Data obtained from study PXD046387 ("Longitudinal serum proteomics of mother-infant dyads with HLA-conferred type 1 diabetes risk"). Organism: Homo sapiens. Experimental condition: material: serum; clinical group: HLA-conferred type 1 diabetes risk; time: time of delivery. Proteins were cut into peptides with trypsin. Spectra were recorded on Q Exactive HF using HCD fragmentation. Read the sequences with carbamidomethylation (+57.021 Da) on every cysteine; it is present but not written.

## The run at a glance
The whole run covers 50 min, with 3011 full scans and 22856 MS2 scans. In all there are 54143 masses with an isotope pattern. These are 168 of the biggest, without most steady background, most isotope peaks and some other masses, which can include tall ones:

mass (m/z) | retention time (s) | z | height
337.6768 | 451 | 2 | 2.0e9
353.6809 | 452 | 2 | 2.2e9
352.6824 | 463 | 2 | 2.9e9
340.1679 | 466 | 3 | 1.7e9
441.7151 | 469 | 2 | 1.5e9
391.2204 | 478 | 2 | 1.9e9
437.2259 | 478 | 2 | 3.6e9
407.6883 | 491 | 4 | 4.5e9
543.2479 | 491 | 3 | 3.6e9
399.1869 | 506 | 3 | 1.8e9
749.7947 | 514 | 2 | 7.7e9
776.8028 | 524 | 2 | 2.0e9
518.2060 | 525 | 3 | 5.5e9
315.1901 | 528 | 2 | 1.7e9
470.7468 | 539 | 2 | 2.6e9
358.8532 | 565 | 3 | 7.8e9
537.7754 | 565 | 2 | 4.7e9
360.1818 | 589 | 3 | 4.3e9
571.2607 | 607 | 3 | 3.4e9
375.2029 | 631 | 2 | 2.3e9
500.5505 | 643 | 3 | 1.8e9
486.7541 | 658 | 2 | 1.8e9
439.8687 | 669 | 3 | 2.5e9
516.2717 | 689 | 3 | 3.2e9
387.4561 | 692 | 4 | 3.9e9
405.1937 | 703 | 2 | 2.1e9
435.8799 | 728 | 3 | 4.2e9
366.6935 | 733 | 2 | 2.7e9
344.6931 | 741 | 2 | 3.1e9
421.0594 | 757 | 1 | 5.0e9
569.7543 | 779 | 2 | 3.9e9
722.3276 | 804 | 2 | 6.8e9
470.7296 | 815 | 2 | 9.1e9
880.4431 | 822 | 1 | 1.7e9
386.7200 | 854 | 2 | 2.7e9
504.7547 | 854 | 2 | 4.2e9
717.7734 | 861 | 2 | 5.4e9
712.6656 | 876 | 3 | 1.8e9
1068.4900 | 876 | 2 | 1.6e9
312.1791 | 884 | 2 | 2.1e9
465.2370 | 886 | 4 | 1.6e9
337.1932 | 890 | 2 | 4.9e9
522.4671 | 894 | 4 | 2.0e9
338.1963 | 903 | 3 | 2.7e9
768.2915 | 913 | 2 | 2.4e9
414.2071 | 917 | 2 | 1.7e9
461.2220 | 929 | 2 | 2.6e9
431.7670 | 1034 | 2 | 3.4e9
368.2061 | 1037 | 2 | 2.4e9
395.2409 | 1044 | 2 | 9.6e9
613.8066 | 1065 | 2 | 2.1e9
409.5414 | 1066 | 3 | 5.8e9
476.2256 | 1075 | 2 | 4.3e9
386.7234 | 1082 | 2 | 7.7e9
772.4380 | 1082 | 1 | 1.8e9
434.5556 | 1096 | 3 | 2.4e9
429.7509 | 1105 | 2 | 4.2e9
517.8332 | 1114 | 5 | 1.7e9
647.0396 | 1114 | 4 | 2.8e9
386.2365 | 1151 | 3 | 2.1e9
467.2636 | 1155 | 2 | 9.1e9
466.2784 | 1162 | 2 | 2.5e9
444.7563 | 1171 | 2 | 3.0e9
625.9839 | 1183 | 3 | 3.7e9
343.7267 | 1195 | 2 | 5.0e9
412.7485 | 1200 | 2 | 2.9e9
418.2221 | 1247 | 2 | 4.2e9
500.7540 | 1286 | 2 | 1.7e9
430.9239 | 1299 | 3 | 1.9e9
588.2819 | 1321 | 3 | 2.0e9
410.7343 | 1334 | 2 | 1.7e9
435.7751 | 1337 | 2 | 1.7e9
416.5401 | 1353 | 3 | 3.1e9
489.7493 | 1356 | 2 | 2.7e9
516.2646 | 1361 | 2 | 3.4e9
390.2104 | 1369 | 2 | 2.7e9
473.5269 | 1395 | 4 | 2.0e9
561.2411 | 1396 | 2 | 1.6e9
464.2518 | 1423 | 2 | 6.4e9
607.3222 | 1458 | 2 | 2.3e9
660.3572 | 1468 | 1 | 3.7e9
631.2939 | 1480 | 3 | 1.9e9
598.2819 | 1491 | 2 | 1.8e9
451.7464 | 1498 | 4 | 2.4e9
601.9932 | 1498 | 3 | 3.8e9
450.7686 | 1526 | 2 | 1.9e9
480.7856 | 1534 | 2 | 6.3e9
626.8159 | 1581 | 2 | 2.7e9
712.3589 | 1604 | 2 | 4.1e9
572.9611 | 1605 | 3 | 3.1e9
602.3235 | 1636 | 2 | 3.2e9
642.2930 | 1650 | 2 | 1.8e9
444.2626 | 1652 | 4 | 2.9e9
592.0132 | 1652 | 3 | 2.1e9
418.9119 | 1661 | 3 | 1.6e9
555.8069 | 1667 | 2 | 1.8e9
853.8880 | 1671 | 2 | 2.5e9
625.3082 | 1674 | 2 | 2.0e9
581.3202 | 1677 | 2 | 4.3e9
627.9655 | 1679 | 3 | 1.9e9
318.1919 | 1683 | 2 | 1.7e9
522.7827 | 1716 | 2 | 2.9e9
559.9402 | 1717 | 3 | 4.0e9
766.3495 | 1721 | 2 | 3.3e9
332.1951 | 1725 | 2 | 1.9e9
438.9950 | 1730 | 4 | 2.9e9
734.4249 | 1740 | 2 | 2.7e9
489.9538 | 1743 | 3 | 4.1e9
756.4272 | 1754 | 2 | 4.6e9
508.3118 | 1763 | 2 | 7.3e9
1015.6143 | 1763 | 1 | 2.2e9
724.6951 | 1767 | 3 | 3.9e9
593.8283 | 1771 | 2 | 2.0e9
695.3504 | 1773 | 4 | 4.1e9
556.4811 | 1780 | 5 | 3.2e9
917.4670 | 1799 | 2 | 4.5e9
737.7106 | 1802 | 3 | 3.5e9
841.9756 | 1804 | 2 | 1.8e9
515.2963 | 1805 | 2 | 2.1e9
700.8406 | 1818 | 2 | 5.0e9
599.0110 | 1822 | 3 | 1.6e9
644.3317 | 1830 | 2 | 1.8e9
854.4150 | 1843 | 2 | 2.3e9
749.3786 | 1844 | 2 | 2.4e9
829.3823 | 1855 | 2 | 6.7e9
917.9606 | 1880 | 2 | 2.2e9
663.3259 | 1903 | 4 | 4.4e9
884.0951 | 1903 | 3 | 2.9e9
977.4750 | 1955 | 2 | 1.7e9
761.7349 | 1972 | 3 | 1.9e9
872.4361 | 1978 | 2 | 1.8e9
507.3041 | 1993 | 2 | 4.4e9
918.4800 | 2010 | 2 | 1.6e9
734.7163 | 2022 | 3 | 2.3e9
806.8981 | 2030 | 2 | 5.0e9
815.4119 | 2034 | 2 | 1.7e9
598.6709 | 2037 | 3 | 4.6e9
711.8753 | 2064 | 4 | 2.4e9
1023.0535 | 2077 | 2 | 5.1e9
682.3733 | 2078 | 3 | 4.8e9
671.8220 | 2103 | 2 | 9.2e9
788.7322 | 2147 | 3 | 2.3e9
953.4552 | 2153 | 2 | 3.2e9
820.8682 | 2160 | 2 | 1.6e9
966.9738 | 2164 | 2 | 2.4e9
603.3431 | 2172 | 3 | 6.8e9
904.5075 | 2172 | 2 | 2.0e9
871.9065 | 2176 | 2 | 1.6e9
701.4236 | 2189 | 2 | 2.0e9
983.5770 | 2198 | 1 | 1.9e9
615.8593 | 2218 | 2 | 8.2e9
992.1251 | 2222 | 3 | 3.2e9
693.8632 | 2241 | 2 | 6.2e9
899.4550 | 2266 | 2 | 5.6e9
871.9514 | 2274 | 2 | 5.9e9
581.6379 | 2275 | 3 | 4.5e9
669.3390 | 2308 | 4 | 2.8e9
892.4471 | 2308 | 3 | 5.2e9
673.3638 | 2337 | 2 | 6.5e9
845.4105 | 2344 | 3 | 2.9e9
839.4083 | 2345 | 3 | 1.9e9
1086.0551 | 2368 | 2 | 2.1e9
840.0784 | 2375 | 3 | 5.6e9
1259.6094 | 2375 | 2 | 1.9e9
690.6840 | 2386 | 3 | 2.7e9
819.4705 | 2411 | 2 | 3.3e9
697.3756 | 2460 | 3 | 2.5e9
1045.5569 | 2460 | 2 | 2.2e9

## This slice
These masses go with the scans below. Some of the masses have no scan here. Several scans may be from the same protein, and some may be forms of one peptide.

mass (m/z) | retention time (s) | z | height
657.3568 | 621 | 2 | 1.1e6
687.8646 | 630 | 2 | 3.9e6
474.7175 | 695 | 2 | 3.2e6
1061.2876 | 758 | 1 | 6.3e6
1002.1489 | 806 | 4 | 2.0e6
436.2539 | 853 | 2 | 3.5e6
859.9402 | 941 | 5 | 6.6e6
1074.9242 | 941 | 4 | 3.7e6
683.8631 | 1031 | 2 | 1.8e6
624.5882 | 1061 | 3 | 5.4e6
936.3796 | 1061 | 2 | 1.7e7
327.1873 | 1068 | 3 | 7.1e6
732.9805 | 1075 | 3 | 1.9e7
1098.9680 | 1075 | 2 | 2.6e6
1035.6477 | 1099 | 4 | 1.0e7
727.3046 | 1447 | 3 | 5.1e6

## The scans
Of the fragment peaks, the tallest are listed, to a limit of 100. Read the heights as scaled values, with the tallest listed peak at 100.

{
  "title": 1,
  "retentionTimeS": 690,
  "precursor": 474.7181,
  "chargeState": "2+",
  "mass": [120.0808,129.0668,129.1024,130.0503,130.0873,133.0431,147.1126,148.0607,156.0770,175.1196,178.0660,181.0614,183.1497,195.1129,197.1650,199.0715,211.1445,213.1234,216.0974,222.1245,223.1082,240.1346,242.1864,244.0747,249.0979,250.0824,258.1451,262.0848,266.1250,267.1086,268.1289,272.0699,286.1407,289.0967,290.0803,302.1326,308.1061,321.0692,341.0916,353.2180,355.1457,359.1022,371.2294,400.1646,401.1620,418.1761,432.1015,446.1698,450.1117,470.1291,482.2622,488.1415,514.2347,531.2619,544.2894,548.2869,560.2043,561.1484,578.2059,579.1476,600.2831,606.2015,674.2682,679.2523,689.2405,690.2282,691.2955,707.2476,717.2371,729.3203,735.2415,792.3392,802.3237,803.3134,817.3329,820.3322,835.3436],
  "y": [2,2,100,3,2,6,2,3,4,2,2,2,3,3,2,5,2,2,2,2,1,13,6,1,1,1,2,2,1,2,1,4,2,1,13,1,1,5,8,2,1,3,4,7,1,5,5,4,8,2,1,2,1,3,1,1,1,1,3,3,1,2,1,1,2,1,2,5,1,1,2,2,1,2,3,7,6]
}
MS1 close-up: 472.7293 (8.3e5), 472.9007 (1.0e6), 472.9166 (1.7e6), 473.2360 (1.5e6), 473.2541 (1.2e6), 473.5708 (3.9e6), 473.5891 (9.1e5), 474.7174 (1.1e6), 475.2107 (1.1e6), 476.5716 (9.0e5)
Peak labels:
ion	m/z
y(1)-H2O	129.1024
y(1)-NH3	130.0873
imm(C(cam))	133.0431
y(1)	147.1126
y(2)-H2O	240.1346
b(2)	242.1864
y(2)	258.1451
y(3)-H2O	400.1646
y(3)	418.1761
b(4)-NH3	514.2347
b(4)	531.2619
b(5)-NH3	674.2682
y(5)-H2O	689.2405
y(5)-NH3	690.2282
b(5)	691.2955
y(5)	707.2476
b(6)	802.3237
y(6)-NH3	803.3134
y(6)	820.3322
Proposed sequence: KICECE(-h2o)K
Confidence: 85%
Competing matches: KIECCE(-h2o)K - 5%
Two adjacent residues could be the other way round.
Source protein: Collagen alpha-1(XXVIII) chain (COL28A1, Q2UY09)

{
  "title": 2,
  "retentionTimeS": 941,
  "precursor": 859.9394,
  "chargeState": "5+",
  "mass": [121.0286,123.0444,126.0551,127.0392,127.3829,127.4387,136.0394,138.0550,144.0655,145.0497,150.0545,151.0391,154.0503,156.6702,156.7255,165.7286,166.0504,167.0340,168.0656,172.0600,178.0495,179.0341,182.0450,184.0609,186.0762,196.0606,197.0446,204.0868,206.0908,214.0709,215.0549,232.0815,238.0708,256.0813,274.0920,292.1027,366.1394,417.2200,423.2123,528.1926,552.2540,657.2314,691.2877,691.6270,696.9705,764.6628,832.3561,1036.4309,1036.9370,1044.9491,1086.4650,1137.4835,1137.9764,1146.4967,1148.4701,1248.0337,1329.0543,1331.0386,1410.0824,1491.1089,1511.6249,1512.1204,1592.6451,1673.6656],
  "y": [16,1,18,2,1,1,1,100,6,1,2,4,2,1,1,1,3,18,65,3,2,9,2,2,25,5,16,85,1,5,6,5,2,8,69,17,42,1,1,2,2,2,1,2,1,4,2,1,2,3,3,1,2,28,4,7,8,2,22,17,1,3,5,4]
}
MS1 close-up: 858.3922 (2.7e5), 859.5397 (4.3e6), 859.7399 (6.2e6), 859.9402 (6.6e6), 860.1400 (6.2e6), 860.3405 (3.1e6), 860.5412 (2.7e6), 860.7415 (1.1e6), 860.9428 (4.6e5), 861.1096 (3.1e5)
Peak labels: no assignments
Proposed sequence: none found

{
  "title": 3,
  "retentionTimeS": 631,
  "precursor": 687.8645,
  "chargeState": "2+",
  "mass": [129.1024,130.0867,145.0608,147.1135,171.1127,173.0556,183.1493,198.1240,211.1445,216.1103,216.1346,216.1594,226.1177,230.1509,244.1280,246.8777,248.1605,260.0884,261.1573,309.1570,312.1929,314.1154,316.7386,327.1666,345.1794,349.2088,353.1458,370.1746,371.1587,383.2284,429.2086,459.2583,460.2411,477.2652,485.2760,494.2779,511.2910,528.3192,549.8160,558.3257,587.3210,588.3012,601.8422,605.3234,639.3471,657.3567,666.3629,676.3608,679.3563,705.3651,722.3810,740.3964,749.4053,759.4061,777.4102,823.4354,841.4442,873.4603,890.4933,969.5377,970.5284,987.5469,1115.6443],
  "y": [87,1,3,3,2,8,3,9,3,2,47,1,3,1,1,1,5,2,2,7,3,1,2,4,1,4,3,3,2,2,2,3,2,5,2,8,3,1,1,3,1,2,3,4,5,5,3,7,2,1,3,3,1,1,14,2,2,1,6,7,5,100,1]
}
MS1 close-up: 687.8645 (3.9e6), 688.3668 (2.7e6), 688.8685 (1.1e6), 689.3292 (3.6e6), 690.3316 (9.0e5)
Peak labels:
ion	m/z
y(1)-H2O	129.1024
y(1)-NH3	130.0867
a(1)	145.0608
y(1)	147.1135
b(1)	173.0556
internal PL-CO	183.1493
internal SK-H2O	198.1240
internal PL	211.1445
internal SK	216.1346
y(2)-H2O	230.1509
y(2)	248.1605
b(2)	260.0884
internal PLT	312.1929
y(3)	349.2088
b(3)-H2O	370.1746
b(3)-NH3	371.1587
internal PLTA	383.2284
internal TAQQ	429.2086
y(4)-H2O	459.2583
y(4)-NH3	460.2411
y(4)	477.2652
y(9)-H2O^2	485.2760
y(9)^2	494.2779
internal PLTAQ	511.2910
y(10)-NH3^2	549.8160
y(10)^2	558.3257
y(5)-H2O	587.3210
y(5)-NH3	588.3012
y(11)^2	601.8422
y(5)	605.3234
internal PLTAQQ	639.3471
y(6)	676.3608
precursor-NH3^2	679.3563
y(7)-H2O	759.4061
y(7)	777.4102
y(8)-NH3	873.4603
y(8)	890.4933
y(9)-H2O	969.5377
y(9)-NH3	970.5284
y(9)	987.5469
y(10)	1115.6443
Proposed sequence: (carb)-ESKPLTAQQTTK
Confidence: 90%
Competing matches: none
Source protein: Fibronectin (FN1, P02751)

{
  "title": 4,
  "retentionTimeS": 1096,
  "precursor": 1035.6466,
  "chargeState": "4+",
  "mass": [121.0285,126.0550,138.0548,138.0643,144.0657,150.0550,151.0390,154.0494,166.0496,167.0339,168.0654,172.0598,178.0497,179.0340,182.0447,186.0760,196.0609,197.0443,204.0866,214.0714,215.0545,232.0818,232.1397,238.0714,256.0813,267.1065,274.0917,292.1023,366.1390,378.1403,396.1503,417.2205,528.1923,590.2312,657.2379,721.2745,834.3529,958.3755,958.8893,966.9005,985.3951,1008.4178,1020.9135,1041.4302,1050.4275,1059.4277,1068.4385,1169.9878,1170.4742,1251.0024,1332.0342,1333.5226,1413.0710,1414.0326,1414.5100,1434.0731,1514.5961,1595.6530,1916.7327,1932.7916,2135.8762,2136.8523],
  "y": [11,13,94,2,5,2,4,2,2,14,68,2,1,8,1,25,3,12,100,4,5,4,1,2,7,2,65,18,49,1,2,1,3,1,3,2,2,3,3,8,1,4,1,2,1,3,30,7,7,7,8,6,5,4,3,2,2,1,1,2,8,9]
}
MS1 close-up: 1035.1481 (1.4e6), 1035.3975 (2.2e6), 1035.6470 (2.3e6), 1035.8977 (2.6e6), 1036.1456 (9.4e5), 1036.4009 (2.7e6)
Peak labels:
ion	m/z
ox HexNAc fragment	138.0548
ox HexNAc fragment	144.0657
ox HexNAc-2H2O	168.0654
ox HexNAc-H2O	186.0760
ox HexNAc	204.0866
y(2)	232.1397
b(2)	267.1065
ox NeuAc-H2O	274.0917
ox NeuAc	292.1023
ox HexHexNAc	366.1390
b(3)-H2O	378.1403
b(3)	396.1503
y(4)	417.2205
ox Hex2HexNAc	528.1923
b(5)	590.2312
ox HexHexNAcNeuAc	657.2379
b(6)	721.2745
b(7)	834.3529
Y0^2	966.9005
y(8)	985.3951
Y1^2	1068.4385
Y3^2	1251.0024
Y4^2	1332.0342
Y0	1932.7916
Y1	2135.8762
Proposed sequence: HEEGHMLN(HexNAc4Hex5NeuAc2)CTCFGQGR with an M+2 precursor
Confidence: 90%
Competing matches: none
Source protein: Fibronectin (FN1, P02751)

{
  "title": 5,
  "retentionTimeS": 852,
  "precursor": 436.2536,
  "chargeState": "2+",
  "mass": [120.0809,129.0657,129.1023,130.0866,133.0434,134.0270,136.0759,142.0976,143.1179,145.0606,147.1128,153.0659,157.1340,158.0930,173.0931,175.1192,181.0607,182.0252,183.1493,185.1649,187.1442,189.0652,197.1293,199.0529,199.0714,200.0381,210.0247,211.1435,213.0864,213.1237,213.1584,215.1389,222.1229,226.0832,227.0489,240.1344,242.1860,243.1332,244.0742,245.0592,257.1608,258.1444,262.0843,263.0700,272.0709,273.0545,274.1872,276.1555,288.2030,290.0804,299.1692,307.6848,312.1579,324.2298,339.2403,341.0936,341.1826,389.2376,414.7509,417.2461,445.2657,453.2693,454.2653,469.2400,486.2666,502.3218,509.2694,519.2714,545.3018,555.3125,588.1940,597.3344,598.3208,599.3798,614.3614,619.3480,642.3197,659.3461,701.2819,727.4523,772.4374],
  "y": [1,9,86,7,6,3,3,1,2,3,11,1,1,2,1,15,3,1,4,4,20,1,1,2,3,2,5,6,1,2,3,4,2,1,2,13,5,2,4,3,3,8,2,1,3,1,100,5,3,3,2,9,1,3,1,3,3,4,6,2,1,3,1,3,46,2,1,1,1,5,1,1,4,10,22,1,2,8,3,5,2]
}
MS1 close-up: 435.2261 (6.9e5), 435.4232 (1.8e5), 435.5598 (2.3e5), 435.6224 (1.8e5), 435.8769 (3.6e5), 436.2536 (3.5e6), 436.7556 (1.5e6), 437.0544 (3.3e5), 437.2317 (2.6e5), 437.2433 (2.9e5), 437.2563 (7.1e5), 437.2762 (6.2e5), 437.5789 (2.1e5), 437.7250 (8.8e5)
Peak labels:
ion	m/z
b(1)	145.0606
y(1)-NH3	158.0930
y(1)	175.1192
internal PD	213.0864
b(2)-H2O	240.1344
internal IK	242.1860
y(2)-NH3	257.1608
b(2)	258.1444
y(2)	274.1872
y(5)-NH3^2	299.1692
y(5)^2	307.6848
internal PDV	312.1579
internal IKP	339.2403
internal KPD	341.1826
internal IKPD	454.2653
y(4)-NH3	469.2400
y(4)	486.2666
y(5)-NH3	597.3344
b(5)	598.3208
y(5)	614.3614
y(6)	727.4523
Proposed sequence: (carb)-TIKPDVR
Confidence: 85%
Competing matches: anything else - 15%
Source protein: Fibronectin (FN1, P02751)

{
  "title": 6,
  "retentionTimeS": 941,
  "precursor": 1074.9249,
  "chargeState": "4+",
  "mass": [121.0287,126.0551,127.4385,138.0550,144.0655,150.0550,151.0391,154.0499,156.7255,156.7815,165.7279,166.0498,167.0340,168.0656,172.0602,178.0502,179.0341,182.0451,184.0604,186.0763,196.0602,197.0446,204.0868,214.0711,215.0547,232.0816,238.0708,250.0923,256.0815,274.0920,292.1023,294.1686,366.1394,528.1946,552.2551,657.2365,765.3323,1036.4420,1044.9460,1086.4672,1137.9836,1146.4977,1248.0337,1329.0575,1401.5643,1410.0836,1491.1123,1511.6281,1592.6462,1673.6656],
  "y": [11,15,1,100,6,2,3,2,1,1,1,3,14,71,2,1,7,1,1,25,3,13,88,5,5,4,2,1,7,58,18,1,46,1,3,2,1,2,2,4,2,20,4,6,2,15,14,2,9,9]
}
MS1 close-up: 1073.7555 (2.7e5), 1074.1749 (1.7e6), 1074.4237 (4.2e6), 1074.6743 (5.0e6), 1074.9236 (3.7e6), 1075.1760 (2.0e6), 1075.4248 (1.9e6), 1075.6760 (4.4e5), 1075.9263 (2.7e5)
Peak labels: no assignments
Proposed sequence: not identified

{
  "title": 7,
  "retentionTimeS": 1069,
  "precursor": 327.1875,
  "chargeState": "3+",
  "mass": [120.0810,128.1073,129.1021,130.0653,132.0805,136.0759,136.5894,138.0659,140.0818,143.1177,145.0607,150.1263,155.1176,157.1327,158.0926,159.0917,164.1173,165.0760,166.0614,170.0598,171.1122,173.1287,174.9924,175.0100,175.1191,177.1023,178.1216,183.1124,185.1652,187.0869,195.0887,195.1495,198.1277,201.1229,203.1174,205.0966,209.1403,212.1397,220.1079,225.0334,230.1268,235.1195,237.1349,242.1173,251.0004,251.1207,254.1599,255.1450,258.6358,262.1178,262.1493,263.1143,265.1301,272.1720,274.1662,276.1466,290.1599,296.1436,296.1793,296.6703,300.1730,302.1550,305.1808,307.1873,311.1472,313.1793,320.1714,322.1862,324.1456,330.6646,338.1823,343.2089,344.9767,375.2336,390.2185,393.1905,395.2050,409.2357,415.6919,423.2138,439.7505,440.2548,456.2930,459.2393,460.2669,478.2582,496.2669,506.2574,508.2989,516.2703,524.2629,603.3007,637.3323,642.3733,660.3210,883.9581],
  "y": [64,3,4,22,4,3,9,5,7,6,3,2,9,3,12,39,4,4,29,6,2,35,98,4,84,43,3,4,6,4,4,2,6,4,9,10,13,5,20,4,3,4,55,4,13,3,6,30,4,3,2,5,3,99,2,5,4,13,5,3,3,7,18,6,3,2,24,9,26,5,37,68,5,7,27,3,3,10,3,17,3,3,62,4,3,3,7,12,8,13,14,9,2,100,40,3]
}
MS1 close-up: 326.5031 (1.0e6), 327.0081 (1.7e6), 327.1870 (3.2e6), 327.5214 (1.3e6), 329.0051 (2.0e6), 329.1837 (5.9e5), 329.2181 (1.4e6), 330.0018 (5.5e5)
Peak labels:
ion	m/z
y(2)^2	136.5894
y(1)-NH3	158.0926
imm(W)	159.0917
a(2)	173.1287
y(1)	175.1191
b(2)-H2O	183.1124
b(2)	201.1229
internal VH-CO	209.1403
internal VH	237.1349
y(2)-H2O	254.1599
y(2)-NH3	255.1450
y(2)	272.1720
internal WI	300.1730
y(5)-NH3^2	313.1793
b(3)-H2O	320.1714
internal HW	324.1456
b(3)	338.1823
y(3)	343.2089
y(6)^2	390.2185
internal VHW	423.2138
y(7)^2	439.7505
y(7)^2 iso1	440.2548
y(4)	456.2930
a(4)	496.2669
b(4)	524.2629
y(5)	642.3733
Proposed sequence: TVHWIAPR
Confidence: 99%
Competing matches: none
Source protein: Fibronectin (FN1, P02751)

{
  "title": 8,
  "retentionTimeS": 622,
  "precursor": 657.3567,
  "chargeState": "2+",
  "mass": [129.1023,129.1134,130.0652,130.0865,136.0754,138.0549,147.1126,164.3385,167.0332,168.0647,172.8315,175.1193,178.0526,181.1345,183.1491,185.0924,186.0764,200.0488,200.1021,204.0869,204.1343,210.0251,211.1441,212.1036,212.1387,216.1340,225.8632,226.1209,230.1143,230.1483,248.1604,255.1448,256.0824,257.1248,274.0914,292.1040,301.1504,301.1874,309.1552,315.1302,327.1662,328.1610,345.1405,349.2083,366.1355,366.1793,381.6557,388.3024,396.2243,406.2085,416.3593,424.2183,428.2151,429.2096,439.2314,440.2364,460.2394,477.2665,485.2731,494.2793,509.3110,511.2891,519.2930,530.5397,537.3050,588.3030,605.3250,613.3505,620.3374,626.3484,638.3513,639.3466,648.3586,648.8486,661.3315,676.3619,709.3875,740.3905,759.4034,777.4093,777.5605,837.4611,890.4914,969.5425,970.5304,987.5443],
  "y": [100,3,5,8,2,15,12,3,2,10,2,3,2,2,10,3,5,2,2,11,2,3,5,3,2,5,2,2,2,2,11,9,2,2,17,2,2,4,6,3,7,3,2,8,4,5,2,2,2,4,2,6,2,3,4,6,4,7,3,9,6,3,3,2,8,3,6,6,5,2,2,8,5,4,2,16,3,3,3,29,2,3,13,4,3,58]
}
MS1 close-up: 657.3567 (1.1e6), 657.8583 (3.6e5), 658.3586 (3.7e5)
Compared with scan 3, this peptide measures about 61.02 Da lighter. Shared peaks include scan 3's y(3), y(4), y(5), y(6), y(7), y(8), y(9) and y(9)^2.
Peak labels:
ion	m/z
y(1)-H2O	129.1023
y(1)-NH3	130.0865
y(1)	147.1126
internal PL-CO	183.1491
internal AQ	200.1021
internal PL	211.1441
internal QT-H2O	212.1036
internal SK	216.1340
internal QT	230.1143
y(2)-H2O	230.1483
y(2)	248.1604
internal QQ	257.1248
internal TAQ	301.1504
b(3)-H2O	309.1552
b(3)	327.1662
internal AQQ	328.1610
y(3)	349.2083
a(4)	396.2243
b(4)-H2O	406.2085
b(4)	424.2183
internal TAQQ	429.2096
y(4)-NH3	460.2394
y(4)	477.2665
y(9)-H2O^2	485.2731
y(9)^2	494.2793
a(5)	509.3110
internal PLTAQ	511.2891
b(5)-H2O	519.2930
b(5)	537.3050
y(5)-NH3	588.3030
y(5)	605.3250
b(6)-H2O	620.3374
b(6)	638.3513
internal PLTAQQ	639.3466
precursor-NH3^2	648.8486
y(6)	676.3619
b(7)	709.3875
y(7)-H2O	759.4034
y(7)	777.4093
y(8)	890.4914
y(9)-H2O	969.5425
y(9)	987.5443
Proposed sequence: (pyro)-ESKPLTAQQTTK
Confidence: 75%
Competing matches: anything else - 25%
Source protein: Fibronectin (FN1, P02751), if the peptide is right

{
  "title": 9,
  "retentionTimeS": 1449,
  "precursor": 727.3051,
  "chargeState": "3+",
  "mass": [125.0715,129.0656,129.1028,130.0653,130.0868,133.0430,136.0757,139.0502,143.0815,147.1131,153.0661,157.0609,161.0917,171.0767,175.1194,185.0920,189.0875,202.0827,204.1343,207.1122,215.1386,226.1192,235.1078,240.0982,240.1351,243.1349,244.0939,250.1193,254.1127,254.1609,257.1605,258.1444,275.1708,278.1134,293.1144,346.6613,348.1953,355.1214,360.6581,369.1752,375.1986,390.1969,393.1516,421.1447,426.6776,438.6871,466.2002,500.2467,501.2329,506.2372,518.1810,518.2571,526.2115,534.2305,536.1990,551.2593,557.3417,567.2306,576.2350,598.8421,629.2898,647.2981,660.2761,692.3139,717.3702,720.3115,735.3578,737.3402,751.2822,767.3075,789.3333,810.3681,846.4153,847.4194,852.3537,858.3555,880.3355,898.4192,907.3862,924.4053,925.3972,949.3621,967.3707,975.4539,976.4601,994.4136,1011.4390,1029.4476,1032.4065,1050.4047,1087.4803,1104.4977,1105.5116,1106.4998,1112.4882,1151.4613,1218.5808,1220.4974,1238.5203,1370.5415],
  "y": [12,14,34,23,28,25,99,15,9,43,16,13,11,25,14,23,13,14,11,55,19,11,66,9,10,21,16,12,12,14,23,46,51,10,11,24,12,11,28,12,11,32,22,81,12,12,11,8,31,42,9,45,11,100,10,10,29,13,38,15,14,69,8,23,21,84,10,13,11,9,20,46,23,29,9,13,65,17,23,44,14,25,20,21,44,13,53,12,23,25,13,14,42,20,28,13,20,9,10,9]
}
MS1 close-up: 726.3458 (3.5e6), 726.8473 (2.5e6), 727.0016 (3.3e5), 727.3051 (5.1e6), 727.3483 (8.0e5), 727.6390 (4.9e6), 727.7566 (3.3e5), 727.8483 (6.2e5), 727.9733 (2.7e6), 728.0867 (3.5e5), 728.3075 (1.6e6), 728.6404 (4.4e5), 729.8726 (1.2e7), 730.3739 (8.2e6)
Peak labels:
ion	m/z
y(1)-H2O	129.1028
y(1)-NH3	130.0868
imm(C(cam))	133.0430
imm(Y)	136.0757
y(1)	147.1131
internal ST-CO	161.0917
internal ST-H2O	171.0767
internal ST	189.0875
internal SN	202.0827
internal QD	244.0939
internal NY-CO	250.1193
y(2)-H2O	257.1605
y(2)-NH3	258.1444
y(2)	275.1708
internal NY	278.1134
internal YE	293.1144
b(6)^2	360.6581
y(3)	390.1969
a(4)	393.1516
b(4)	421.1447
y(4)-H2O	500.2467
y(4)-NH3	501.2329
a(5)	506.2372
y(4)	518.2571
b(5)	534.2305
internal YEQD	536.1990
b(10)-H2O^2	576.2350
y(5)-H2O	629.2898
y(5)	647.2981
a(6)	692.3139
b(6)	720.3115
b(13)^2	767.3075
y(6)	810.3681
b(7)	880.3355
y(7)-NH3	907.3862
y(7)	924.4053
b(8)-H2O	949.3621
b(8)	967.3707
y(8)-NH3	994.4136
y(8)	1011.4390
b(9)-H2O	1050.4047
y(9)	1112.4882
b(10)-H2O	1151.4613
b(12)	1370.5415
Proposed sequence: (pyro)-QDGHLWCSTTSNYEQDQK
Confidence: 99%
Competing matches: none
Source protein: Fibronectin (FN1, P02751)
Likely interfering peptide: AYLEEECPATLR [z=2] - y(1) 175.1194, b(2) 235.1078, y(5) 557.3417, y(6) 717.3702, y(7) 846.4153, y(8) 975.4539, y(9) 1104.4977

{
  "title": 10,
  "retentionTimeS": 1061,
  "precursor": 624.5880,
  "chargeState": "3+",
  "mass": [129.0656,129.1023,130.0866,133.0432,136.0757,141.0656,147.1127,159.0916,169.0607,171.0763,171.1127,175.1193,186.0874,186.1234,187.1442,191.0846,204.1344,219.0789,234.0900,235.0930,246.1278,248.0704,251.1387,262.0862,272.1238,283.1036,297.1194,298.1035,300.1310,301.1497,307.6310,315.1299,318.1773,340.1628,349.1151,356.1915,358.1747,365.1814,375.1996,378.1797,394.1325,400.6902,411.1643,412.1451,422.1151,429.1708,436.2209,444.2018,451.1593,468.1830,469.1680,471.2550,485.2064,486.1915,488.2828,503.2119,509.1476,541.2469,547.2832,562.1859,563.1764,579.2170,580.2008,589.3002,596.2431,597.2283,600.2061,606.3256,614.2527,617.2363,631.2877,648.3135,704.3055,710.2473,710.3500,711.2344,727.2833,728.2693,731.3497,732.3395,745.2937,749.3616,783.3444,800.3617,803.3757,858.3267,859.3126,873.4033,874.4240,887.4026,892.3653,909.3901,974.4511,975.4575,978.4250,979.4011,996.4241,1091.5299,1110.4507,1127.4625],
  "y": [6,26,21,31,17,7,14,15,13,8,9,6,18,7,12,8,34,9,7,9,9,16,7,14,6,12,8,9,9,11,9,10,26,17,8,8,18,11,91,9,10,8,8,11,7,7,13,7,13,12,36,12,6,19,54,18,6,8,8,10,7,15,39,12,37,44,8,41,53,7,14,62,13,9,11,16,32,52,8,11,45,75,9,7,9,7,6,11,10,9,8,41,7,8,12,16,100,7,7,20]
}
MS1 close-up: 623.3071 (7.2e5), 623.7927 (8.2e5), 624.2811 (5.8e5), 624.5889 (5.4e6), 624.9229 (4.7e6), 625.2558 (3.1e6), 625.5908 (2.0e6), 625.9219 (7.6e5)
Peak labels:
ion	m/z
y(1)-H2O	129.1023
y(1)-NH3	130.0866
imm(C(cam))	133.0432
y(1)	147.1127
b(2)-NH3	169.0607
internal LG	171.1127
b(2)	186.0874
y(2)-H2O	186.1234
internal MS-CO	191.0846
y(2)	204.1344
internal MS	219.0789
internal CT-CO	234.0900
internal SC	248.0704
internal CT	262.0862
b(3)-H2O	297.1194
b(3)-NH3	298.1035
internal NGQ	300.1310
y(3)-NH3	301.1497
b(3)	315.1299
y(3)	318.1773
internal SCT	349.1151
y(4)-NH3	358.1747
y(4)	375.1996
b(4)-H2O	411.1643
b(4)-NH3	412.1451
internal CTC	422.1151
b(4)	429.1708
b(5)-H2O	468.1830
b(5)-NH3	469.1680
y(5)-NH3	471.2550
b(5)	486.1915
y(5)	488.2828
internal SCTC	509.1476
b(6)-H2O	596.2431
b(6)-NH3	597.2283
b(6)	614.2527
y(6)-NH3	631.2877
y(6)	648.3135
b(7)-H2O	727.2833
b(7)-NH3	728.2693
y(7)-H2O	731.3497
y(7)-NH3	732.3395
b(7)	745.2937
y(7)	749.3616
b(8)-H2O	858.3267
b(8)-NH3	859.3126
y(8)-NH3	892.3653
y(8)	909.3901
y(9)-NH3	979.4011
y(9)	996.4241
y(10)	1127.4625
Proposed sequence: QGENGQMMSCTCLGNGK
Confidence: 99%
Competing matches: none
Source protein: Fibronectin (FN1, P02751)

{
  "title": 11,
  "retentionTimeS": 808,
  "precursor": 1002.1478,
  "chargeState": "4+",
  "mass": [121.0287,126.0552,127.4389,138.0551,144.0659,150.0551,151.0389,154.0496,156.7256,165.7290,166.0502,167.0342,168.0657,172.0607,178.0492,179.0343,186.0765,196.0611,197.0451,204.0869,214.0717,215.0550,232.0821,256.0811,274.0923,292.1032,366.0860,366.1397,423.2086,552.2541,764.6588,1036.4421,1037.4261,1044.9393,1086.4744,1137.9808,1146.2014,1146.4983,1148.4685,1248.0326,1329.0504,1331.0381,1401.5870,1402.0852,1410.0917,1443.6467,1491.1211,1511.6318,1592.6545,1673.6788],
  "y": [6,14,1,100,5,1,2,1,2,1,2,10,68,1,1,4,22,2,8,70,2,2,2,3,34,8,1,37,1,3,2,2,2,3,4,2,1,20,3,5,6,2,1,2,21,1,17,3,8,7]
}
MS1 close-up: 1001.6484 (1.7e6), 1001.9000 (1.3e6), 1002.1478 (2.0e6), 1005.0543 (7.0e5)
Peak labels: no assignments
Proposed sequence: none found

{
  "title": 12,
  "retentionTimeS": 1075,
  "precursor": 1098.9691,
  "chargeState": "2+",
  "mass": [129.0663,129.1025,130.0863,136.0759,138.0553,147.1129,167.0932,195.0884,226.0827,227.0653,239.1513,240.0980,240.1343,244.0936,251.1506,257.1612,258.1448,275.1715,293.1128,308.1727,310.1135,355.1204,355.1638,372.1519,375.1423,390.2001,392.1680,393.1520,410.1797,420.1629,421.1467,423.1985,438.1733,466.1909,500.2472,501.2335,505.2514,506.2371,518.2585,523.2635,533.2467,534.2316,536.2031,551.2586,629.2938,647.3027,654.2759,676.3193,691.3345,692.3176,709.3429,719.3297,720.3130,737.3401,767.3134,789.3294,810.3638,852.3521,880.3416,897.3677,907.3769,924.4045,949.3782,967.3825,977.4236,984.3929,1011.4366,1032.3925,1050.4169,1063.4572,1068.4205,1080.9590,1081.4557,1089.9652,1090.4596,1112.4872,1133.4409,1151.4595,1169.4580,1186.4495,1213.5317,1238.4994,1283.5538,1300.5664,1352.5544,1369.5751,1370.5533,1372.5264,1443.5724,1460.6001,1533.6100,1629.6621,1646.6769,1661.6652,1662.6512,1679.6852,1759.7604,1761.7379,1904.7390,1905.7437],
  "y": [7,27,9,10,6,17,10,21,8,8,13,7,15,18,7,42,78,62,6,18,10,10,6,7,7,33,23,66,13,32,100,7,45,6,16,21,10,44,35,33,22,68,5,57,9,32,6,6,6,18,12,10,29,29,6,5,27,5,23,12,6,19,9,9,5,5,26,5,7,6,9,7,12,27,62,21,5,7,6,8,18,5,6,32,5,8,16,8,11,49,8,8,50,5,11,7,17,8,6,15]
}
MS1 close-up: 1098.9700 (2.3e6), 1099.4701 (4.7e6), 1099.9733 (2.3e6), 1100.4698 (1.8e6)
Relative to scan 9, the neutral mass is about 17.03 Da heavier. Shared peaks include that scan's y(2), y(3), y(4), y(5), y(6), y(7), y(8) and y(9). Moved by the same mass: that scan's b(4) to 438.1733, b(5) to 551.2586, b(6) to 737.3401, b(7) to 897.3677, b(8) to 984.3929.
Peak labels:
ion	m/z
y(1)-H2O	129.1025
y(1)-NH3	130.0863
imm(Y)	136.0759
y(1)	147.1129
internal GH-CO	167.0932
internal GH	195.0884
b(2)-H2O	226.0827
b(2)-NH3	227.0653
b(2)	244.0936
internal HL	251.1506
y(2)-H2O	257.1612
y(2)-NH3	258.1448
y(2)	275.1715
internal YE	293.1128
internal GHL	308.1727
internal DGH	310.1135
internal QDQ	372.1519
y(3)	390.2001
a(4)	410.1797
b(4)-H2O	420.1629
b(4)-NH3	421.1467
internal DGHL	423.1985
b(4)	438.1733
internal TSNY	466.1909
y(4)-H2O	500.2472
y(4)-NH3	501.2335
y(4)	518.2585
a(5)	523.2635
b(5)-H2O	533.2467
b(5)-NH3	534.2316
internal YEQD	536.2031
b(5)	551.2586
y(5)-H2O	629.2938
y(5)	647.3027
a(6)	709.3429
b(6)-H2O	719.3297
b(6)-NH3	720.3130
b(6)	737.3401
b(13)-NH3^2	767.3134
y(6)	810.3638
b(7)-NH3	880.3416
b(7)	897.3677
y(7)-NH3	907.3769
y(7)	924.4045
b(8)-NH3	967.3825
y(16)^2	977.4236
b(8)	984.3929
y(8)	1011.4366
b(9)-NH3	1068.4205
precursor-H2O^2	1089.9652
precursor-NH3^2	1090.4596
y(9)	1112.4872
b(10)-NH3	1169.4580
y(10)	1213.5317
y(11)-NH3	1283.5538
y(11)	1300.5664
b(12)-H2O	1369.5751
b(12)-NH3	1370.5533
y(12)-NH3	1443.5724
y(12)	1460.6001
b(13)-NH3	1533.6100
y(13)-NH3	1629.6621
y(13)	1646.6769
b(14)-H2O	1661.6652
b(14)-NH3	1662.6512
b(14)	1679.6852
y(14)	1759.7604
b(16)-H2O	1904.7390
b(16)-NH3	1905.7437
Proposed sequence: QDGHLWCSTTSNYEQDQK
Confidence: 99%
Competing matches: none
Source protein: Fibronectin (FN1, P02751)

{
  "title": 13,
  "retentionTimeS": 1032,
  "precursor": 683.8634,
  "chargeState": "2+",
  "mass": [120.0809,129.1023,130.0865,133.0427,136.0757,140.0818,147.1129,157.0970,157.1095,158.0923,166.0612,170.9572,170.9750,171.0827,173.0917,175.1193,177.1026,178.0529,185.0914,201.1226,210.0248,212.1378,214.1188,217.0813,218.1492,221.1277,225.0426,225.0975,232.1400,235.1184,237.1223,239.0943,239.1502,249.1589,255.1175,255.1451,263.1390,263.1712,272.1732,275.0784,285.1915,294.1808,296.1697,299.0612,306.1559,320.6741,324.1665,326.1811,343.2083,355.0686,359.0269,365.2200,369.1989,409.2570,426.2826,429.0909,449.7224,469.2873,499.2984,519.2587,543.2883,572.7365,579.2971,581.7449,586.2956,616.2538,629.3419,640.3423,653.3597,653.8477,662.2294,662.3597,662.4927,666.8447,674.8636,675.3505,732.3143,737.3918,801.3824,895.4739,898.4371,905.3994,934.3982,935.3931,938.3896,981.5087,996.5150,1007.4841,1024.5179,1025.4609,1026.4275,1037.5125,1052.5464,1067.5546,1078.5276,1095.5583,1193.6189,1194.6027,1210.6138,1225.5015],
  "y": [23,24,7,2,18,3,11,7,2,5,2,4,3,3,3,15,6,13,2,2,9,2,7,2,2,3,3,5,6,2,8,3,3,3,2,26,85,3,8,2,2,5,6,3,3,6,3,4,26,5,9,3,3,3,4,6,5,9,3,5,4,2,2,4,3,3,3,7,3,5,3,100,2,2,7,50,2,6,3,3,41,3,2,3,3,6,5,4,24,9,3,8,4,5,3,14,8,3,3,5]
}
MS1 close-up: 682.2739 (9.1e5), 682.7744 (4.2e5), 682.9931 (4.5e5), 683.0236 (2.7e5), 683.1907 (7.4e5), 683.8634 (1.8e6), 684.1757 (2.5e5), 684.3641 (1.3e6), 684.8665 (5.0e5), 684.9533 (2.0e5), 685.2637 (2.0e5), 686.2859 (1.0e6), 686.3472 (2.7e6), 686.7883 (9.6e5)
Peak labels:
ion	m/z
a(1)	129.1023
b(1)	157.0970
y(1)-H2O	157.1095
y(1)-NH3	158.0923
y(1)	175.1193
b(2)	214.1188
y(2)-NH3	255.1451
y(2)	272.1732
a(3)	285.1915
y(3)-NH3	326.1811
y(3)	343.2083
y(9)^2	449.7224
b(4)	469.2873
y(10)-NH3^2	519.2587
y(6)	586.2956
precursor-H2O^2	674.8636
precursor-NH3^2	675.3505
y(8)	801.3824
b(9)	895.4739
y(9)	898.4371
a(10)	996.5150
b(10)-NH3	1007.4841
b(10)	1024.5179
y(10)-NH3	1037.5125
a(11)	1067.5546
b(11)-NH3	1078.5276
b(11)	1095.5583
Proposed sequence: (carb)-LGVRPSQGGEAPR
Confidence: 85%
Competing matches: anything else - 15%
Source protein: Fibronectin (FN1, P02751)

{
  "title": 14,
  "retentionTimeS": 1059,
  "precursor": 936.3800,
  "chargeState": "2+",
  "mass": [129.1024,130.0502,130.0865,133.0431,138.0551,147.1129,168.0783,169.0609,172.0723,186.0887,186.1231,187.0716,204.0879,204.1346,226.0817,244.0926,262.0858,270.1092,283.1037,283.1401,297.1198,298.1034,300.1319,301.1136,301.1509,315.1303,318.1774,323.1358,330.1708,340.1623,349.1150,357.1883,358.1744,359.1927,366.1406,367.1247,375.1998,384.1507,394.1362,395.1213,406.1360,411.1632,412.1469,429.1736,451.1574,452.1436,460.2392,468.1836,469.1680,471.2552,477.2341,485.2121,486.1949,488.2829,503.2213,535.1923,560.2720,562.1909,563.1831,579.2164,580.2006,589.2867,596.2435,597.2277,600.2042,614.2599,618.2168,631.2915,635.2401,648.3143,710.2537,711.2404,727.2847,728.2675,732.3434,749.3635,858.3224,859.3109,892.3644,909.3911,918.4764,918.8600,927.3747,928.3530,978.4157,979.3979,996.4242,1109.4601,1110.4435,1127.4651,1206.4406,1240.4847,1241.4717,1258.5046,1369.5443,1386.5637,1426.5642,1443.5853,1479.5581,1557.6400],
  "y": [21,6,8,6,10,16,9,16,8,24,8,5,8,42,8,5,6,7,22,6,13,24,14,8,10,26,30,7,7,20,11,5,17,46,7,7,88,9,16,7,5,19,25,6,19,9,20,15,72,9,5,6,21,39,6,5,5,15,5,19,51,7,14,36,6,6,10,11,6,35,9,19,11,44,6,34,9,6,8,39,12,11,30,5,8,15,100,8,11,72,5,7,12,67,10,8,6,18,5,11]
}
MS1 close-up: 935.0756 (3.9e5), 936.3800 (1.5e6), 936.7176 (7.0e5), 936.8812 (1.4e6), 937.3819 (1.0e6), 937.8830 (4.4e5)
Same neutral mass as scan 10, in a different charge state and at about the same time. Shared peaks include scan 10's y(3), y(4), y(5), y(6), y(7), y(8), y(9) and y(10).
Peak labels:
ion	m/z
y(1)-H2O	129.1024
y(1)-NH3	130.0865
imm(C(cam))	133.0431
y(1)	147.1129
b(2)-H2O	168.0783
b(2)-NH3	169.0609
internal NG	172.0723
b(2)	186.0887
y(2)-H2O	186.1231
internal GE	187.0716
y(2)	204.1346
internal EN-H2O	226.0817
internal EN	244.0926
internal CT	262.0858
internal GEN-H2O	283.1037
b(3)-H2O	297.1198
b(3)-NH3	298.1034
internal NGQ	300.1319
internal GEN	301.1136
y(3)-NH3	301.1509
b(3)	315.1303
y(3)	318.1774
internal SCT	349.1150
y(4)-H2O	357.1883
y(4)-NH3	358.1744
y(4)	375.1998
b(4)-H2O	411.1632
b(4)-NH3	412.1469
b(4)	429.1736
b(5)-H2O	468.1836
b(5)-NH3	469.1680
y(5)-NH3	471.2552
b(5)	486.1949
y(5)	488.2829
b(6)-H2O	596.2435
b(6)-NH3	597.2277
b(6)	614.2599
y(6)-NH3	631.2915
y(6)	648.3143
b(7)-H2O	727.2847
b(7)-NH3	728.2675
y(7)	749.3635
b(8)-H2O	858.3224
b(8)-NH3	859.3109
y(8)-NH3	892.3644
y(8)	909.3911
precursor-H2O^2	927.3747
y(9)-H2O	978.4157
y(9)-NH3	979.3979
y(9)	996.4242
y(10)-H2O	1109.4601
y(10)-NH3	1110.4435
y(10)	1127.4651
b(11)-H2O	1206.4406
y(11)-H2O	1240.4847
y(11)-NH3	1241.4717
y(11)	1258.5046
y(12)-NH3	1369.5443
y(12)	1386.5637
y(13)-NH3	1426.5642
y(13)	1443.5853
b(13)-H2O	1479.5581
y(14)	1557.6400
Proposed sequence: QGENGQMMSCTCLGNGK
Confidence: 99%
Competing matches: none
Source protein: Fibronectin (FN1, P02751)

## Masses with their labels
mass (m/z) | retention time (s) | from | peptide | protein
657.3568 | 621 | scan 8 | (pyro)-ESKPLTAQQTTK (uncertain) | FN1, if the peptide is right
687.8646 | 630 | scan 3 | (carb)-ESKPLTAQQTTK | FN1
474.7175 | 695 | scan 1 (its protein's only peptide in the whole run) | KICECE(-h2o)K | COL28A1 (rests on one peptide)
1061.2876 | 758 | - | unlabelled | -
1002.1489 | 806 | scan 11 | unlabelled | -
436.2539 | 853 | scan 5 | (carb)-TIKPDVR | FN1
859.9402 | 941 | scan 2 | unlabelled | -
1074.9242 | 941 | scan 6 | unlabelled | -
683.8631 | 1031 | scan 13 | (carb)-LGVRPSQGGEAPR | FN1
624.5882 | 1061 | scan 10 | QGENGQMMSCTCLGNGK | FN1
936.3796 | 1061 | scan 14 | QGENGQMMSCTCLGNGK | FN1
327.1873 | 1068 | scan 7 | TVHWIAPR | FN1
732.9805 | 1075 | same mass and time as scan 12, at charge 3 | QDGHLWCSTTSNYEQDQK | FN1
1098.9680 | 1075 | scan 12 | QDGHLWCSTTSNYEQDQK | FN1
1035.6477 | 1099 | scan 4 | HEEGHMLN(HexNAc4Hex5NeuAc2)CTCFGQGR with an M+2 precursor | FN1
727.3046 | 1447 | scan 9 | (pyro)-QDGHLWCSTTSNYEQDQK | FN1

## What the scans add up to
- Scans 3, 4, 5, 7, 9, 10, 12, 13 and 14: 7 peptides of Fibronectin (FN1, P02751). These scans cover residues 380-397, 535-550, 985-996, 1117-1129, 1466-1473, 1951-1957 and 2358-2374 of its 2477 residues. Scan 8 may belong here too.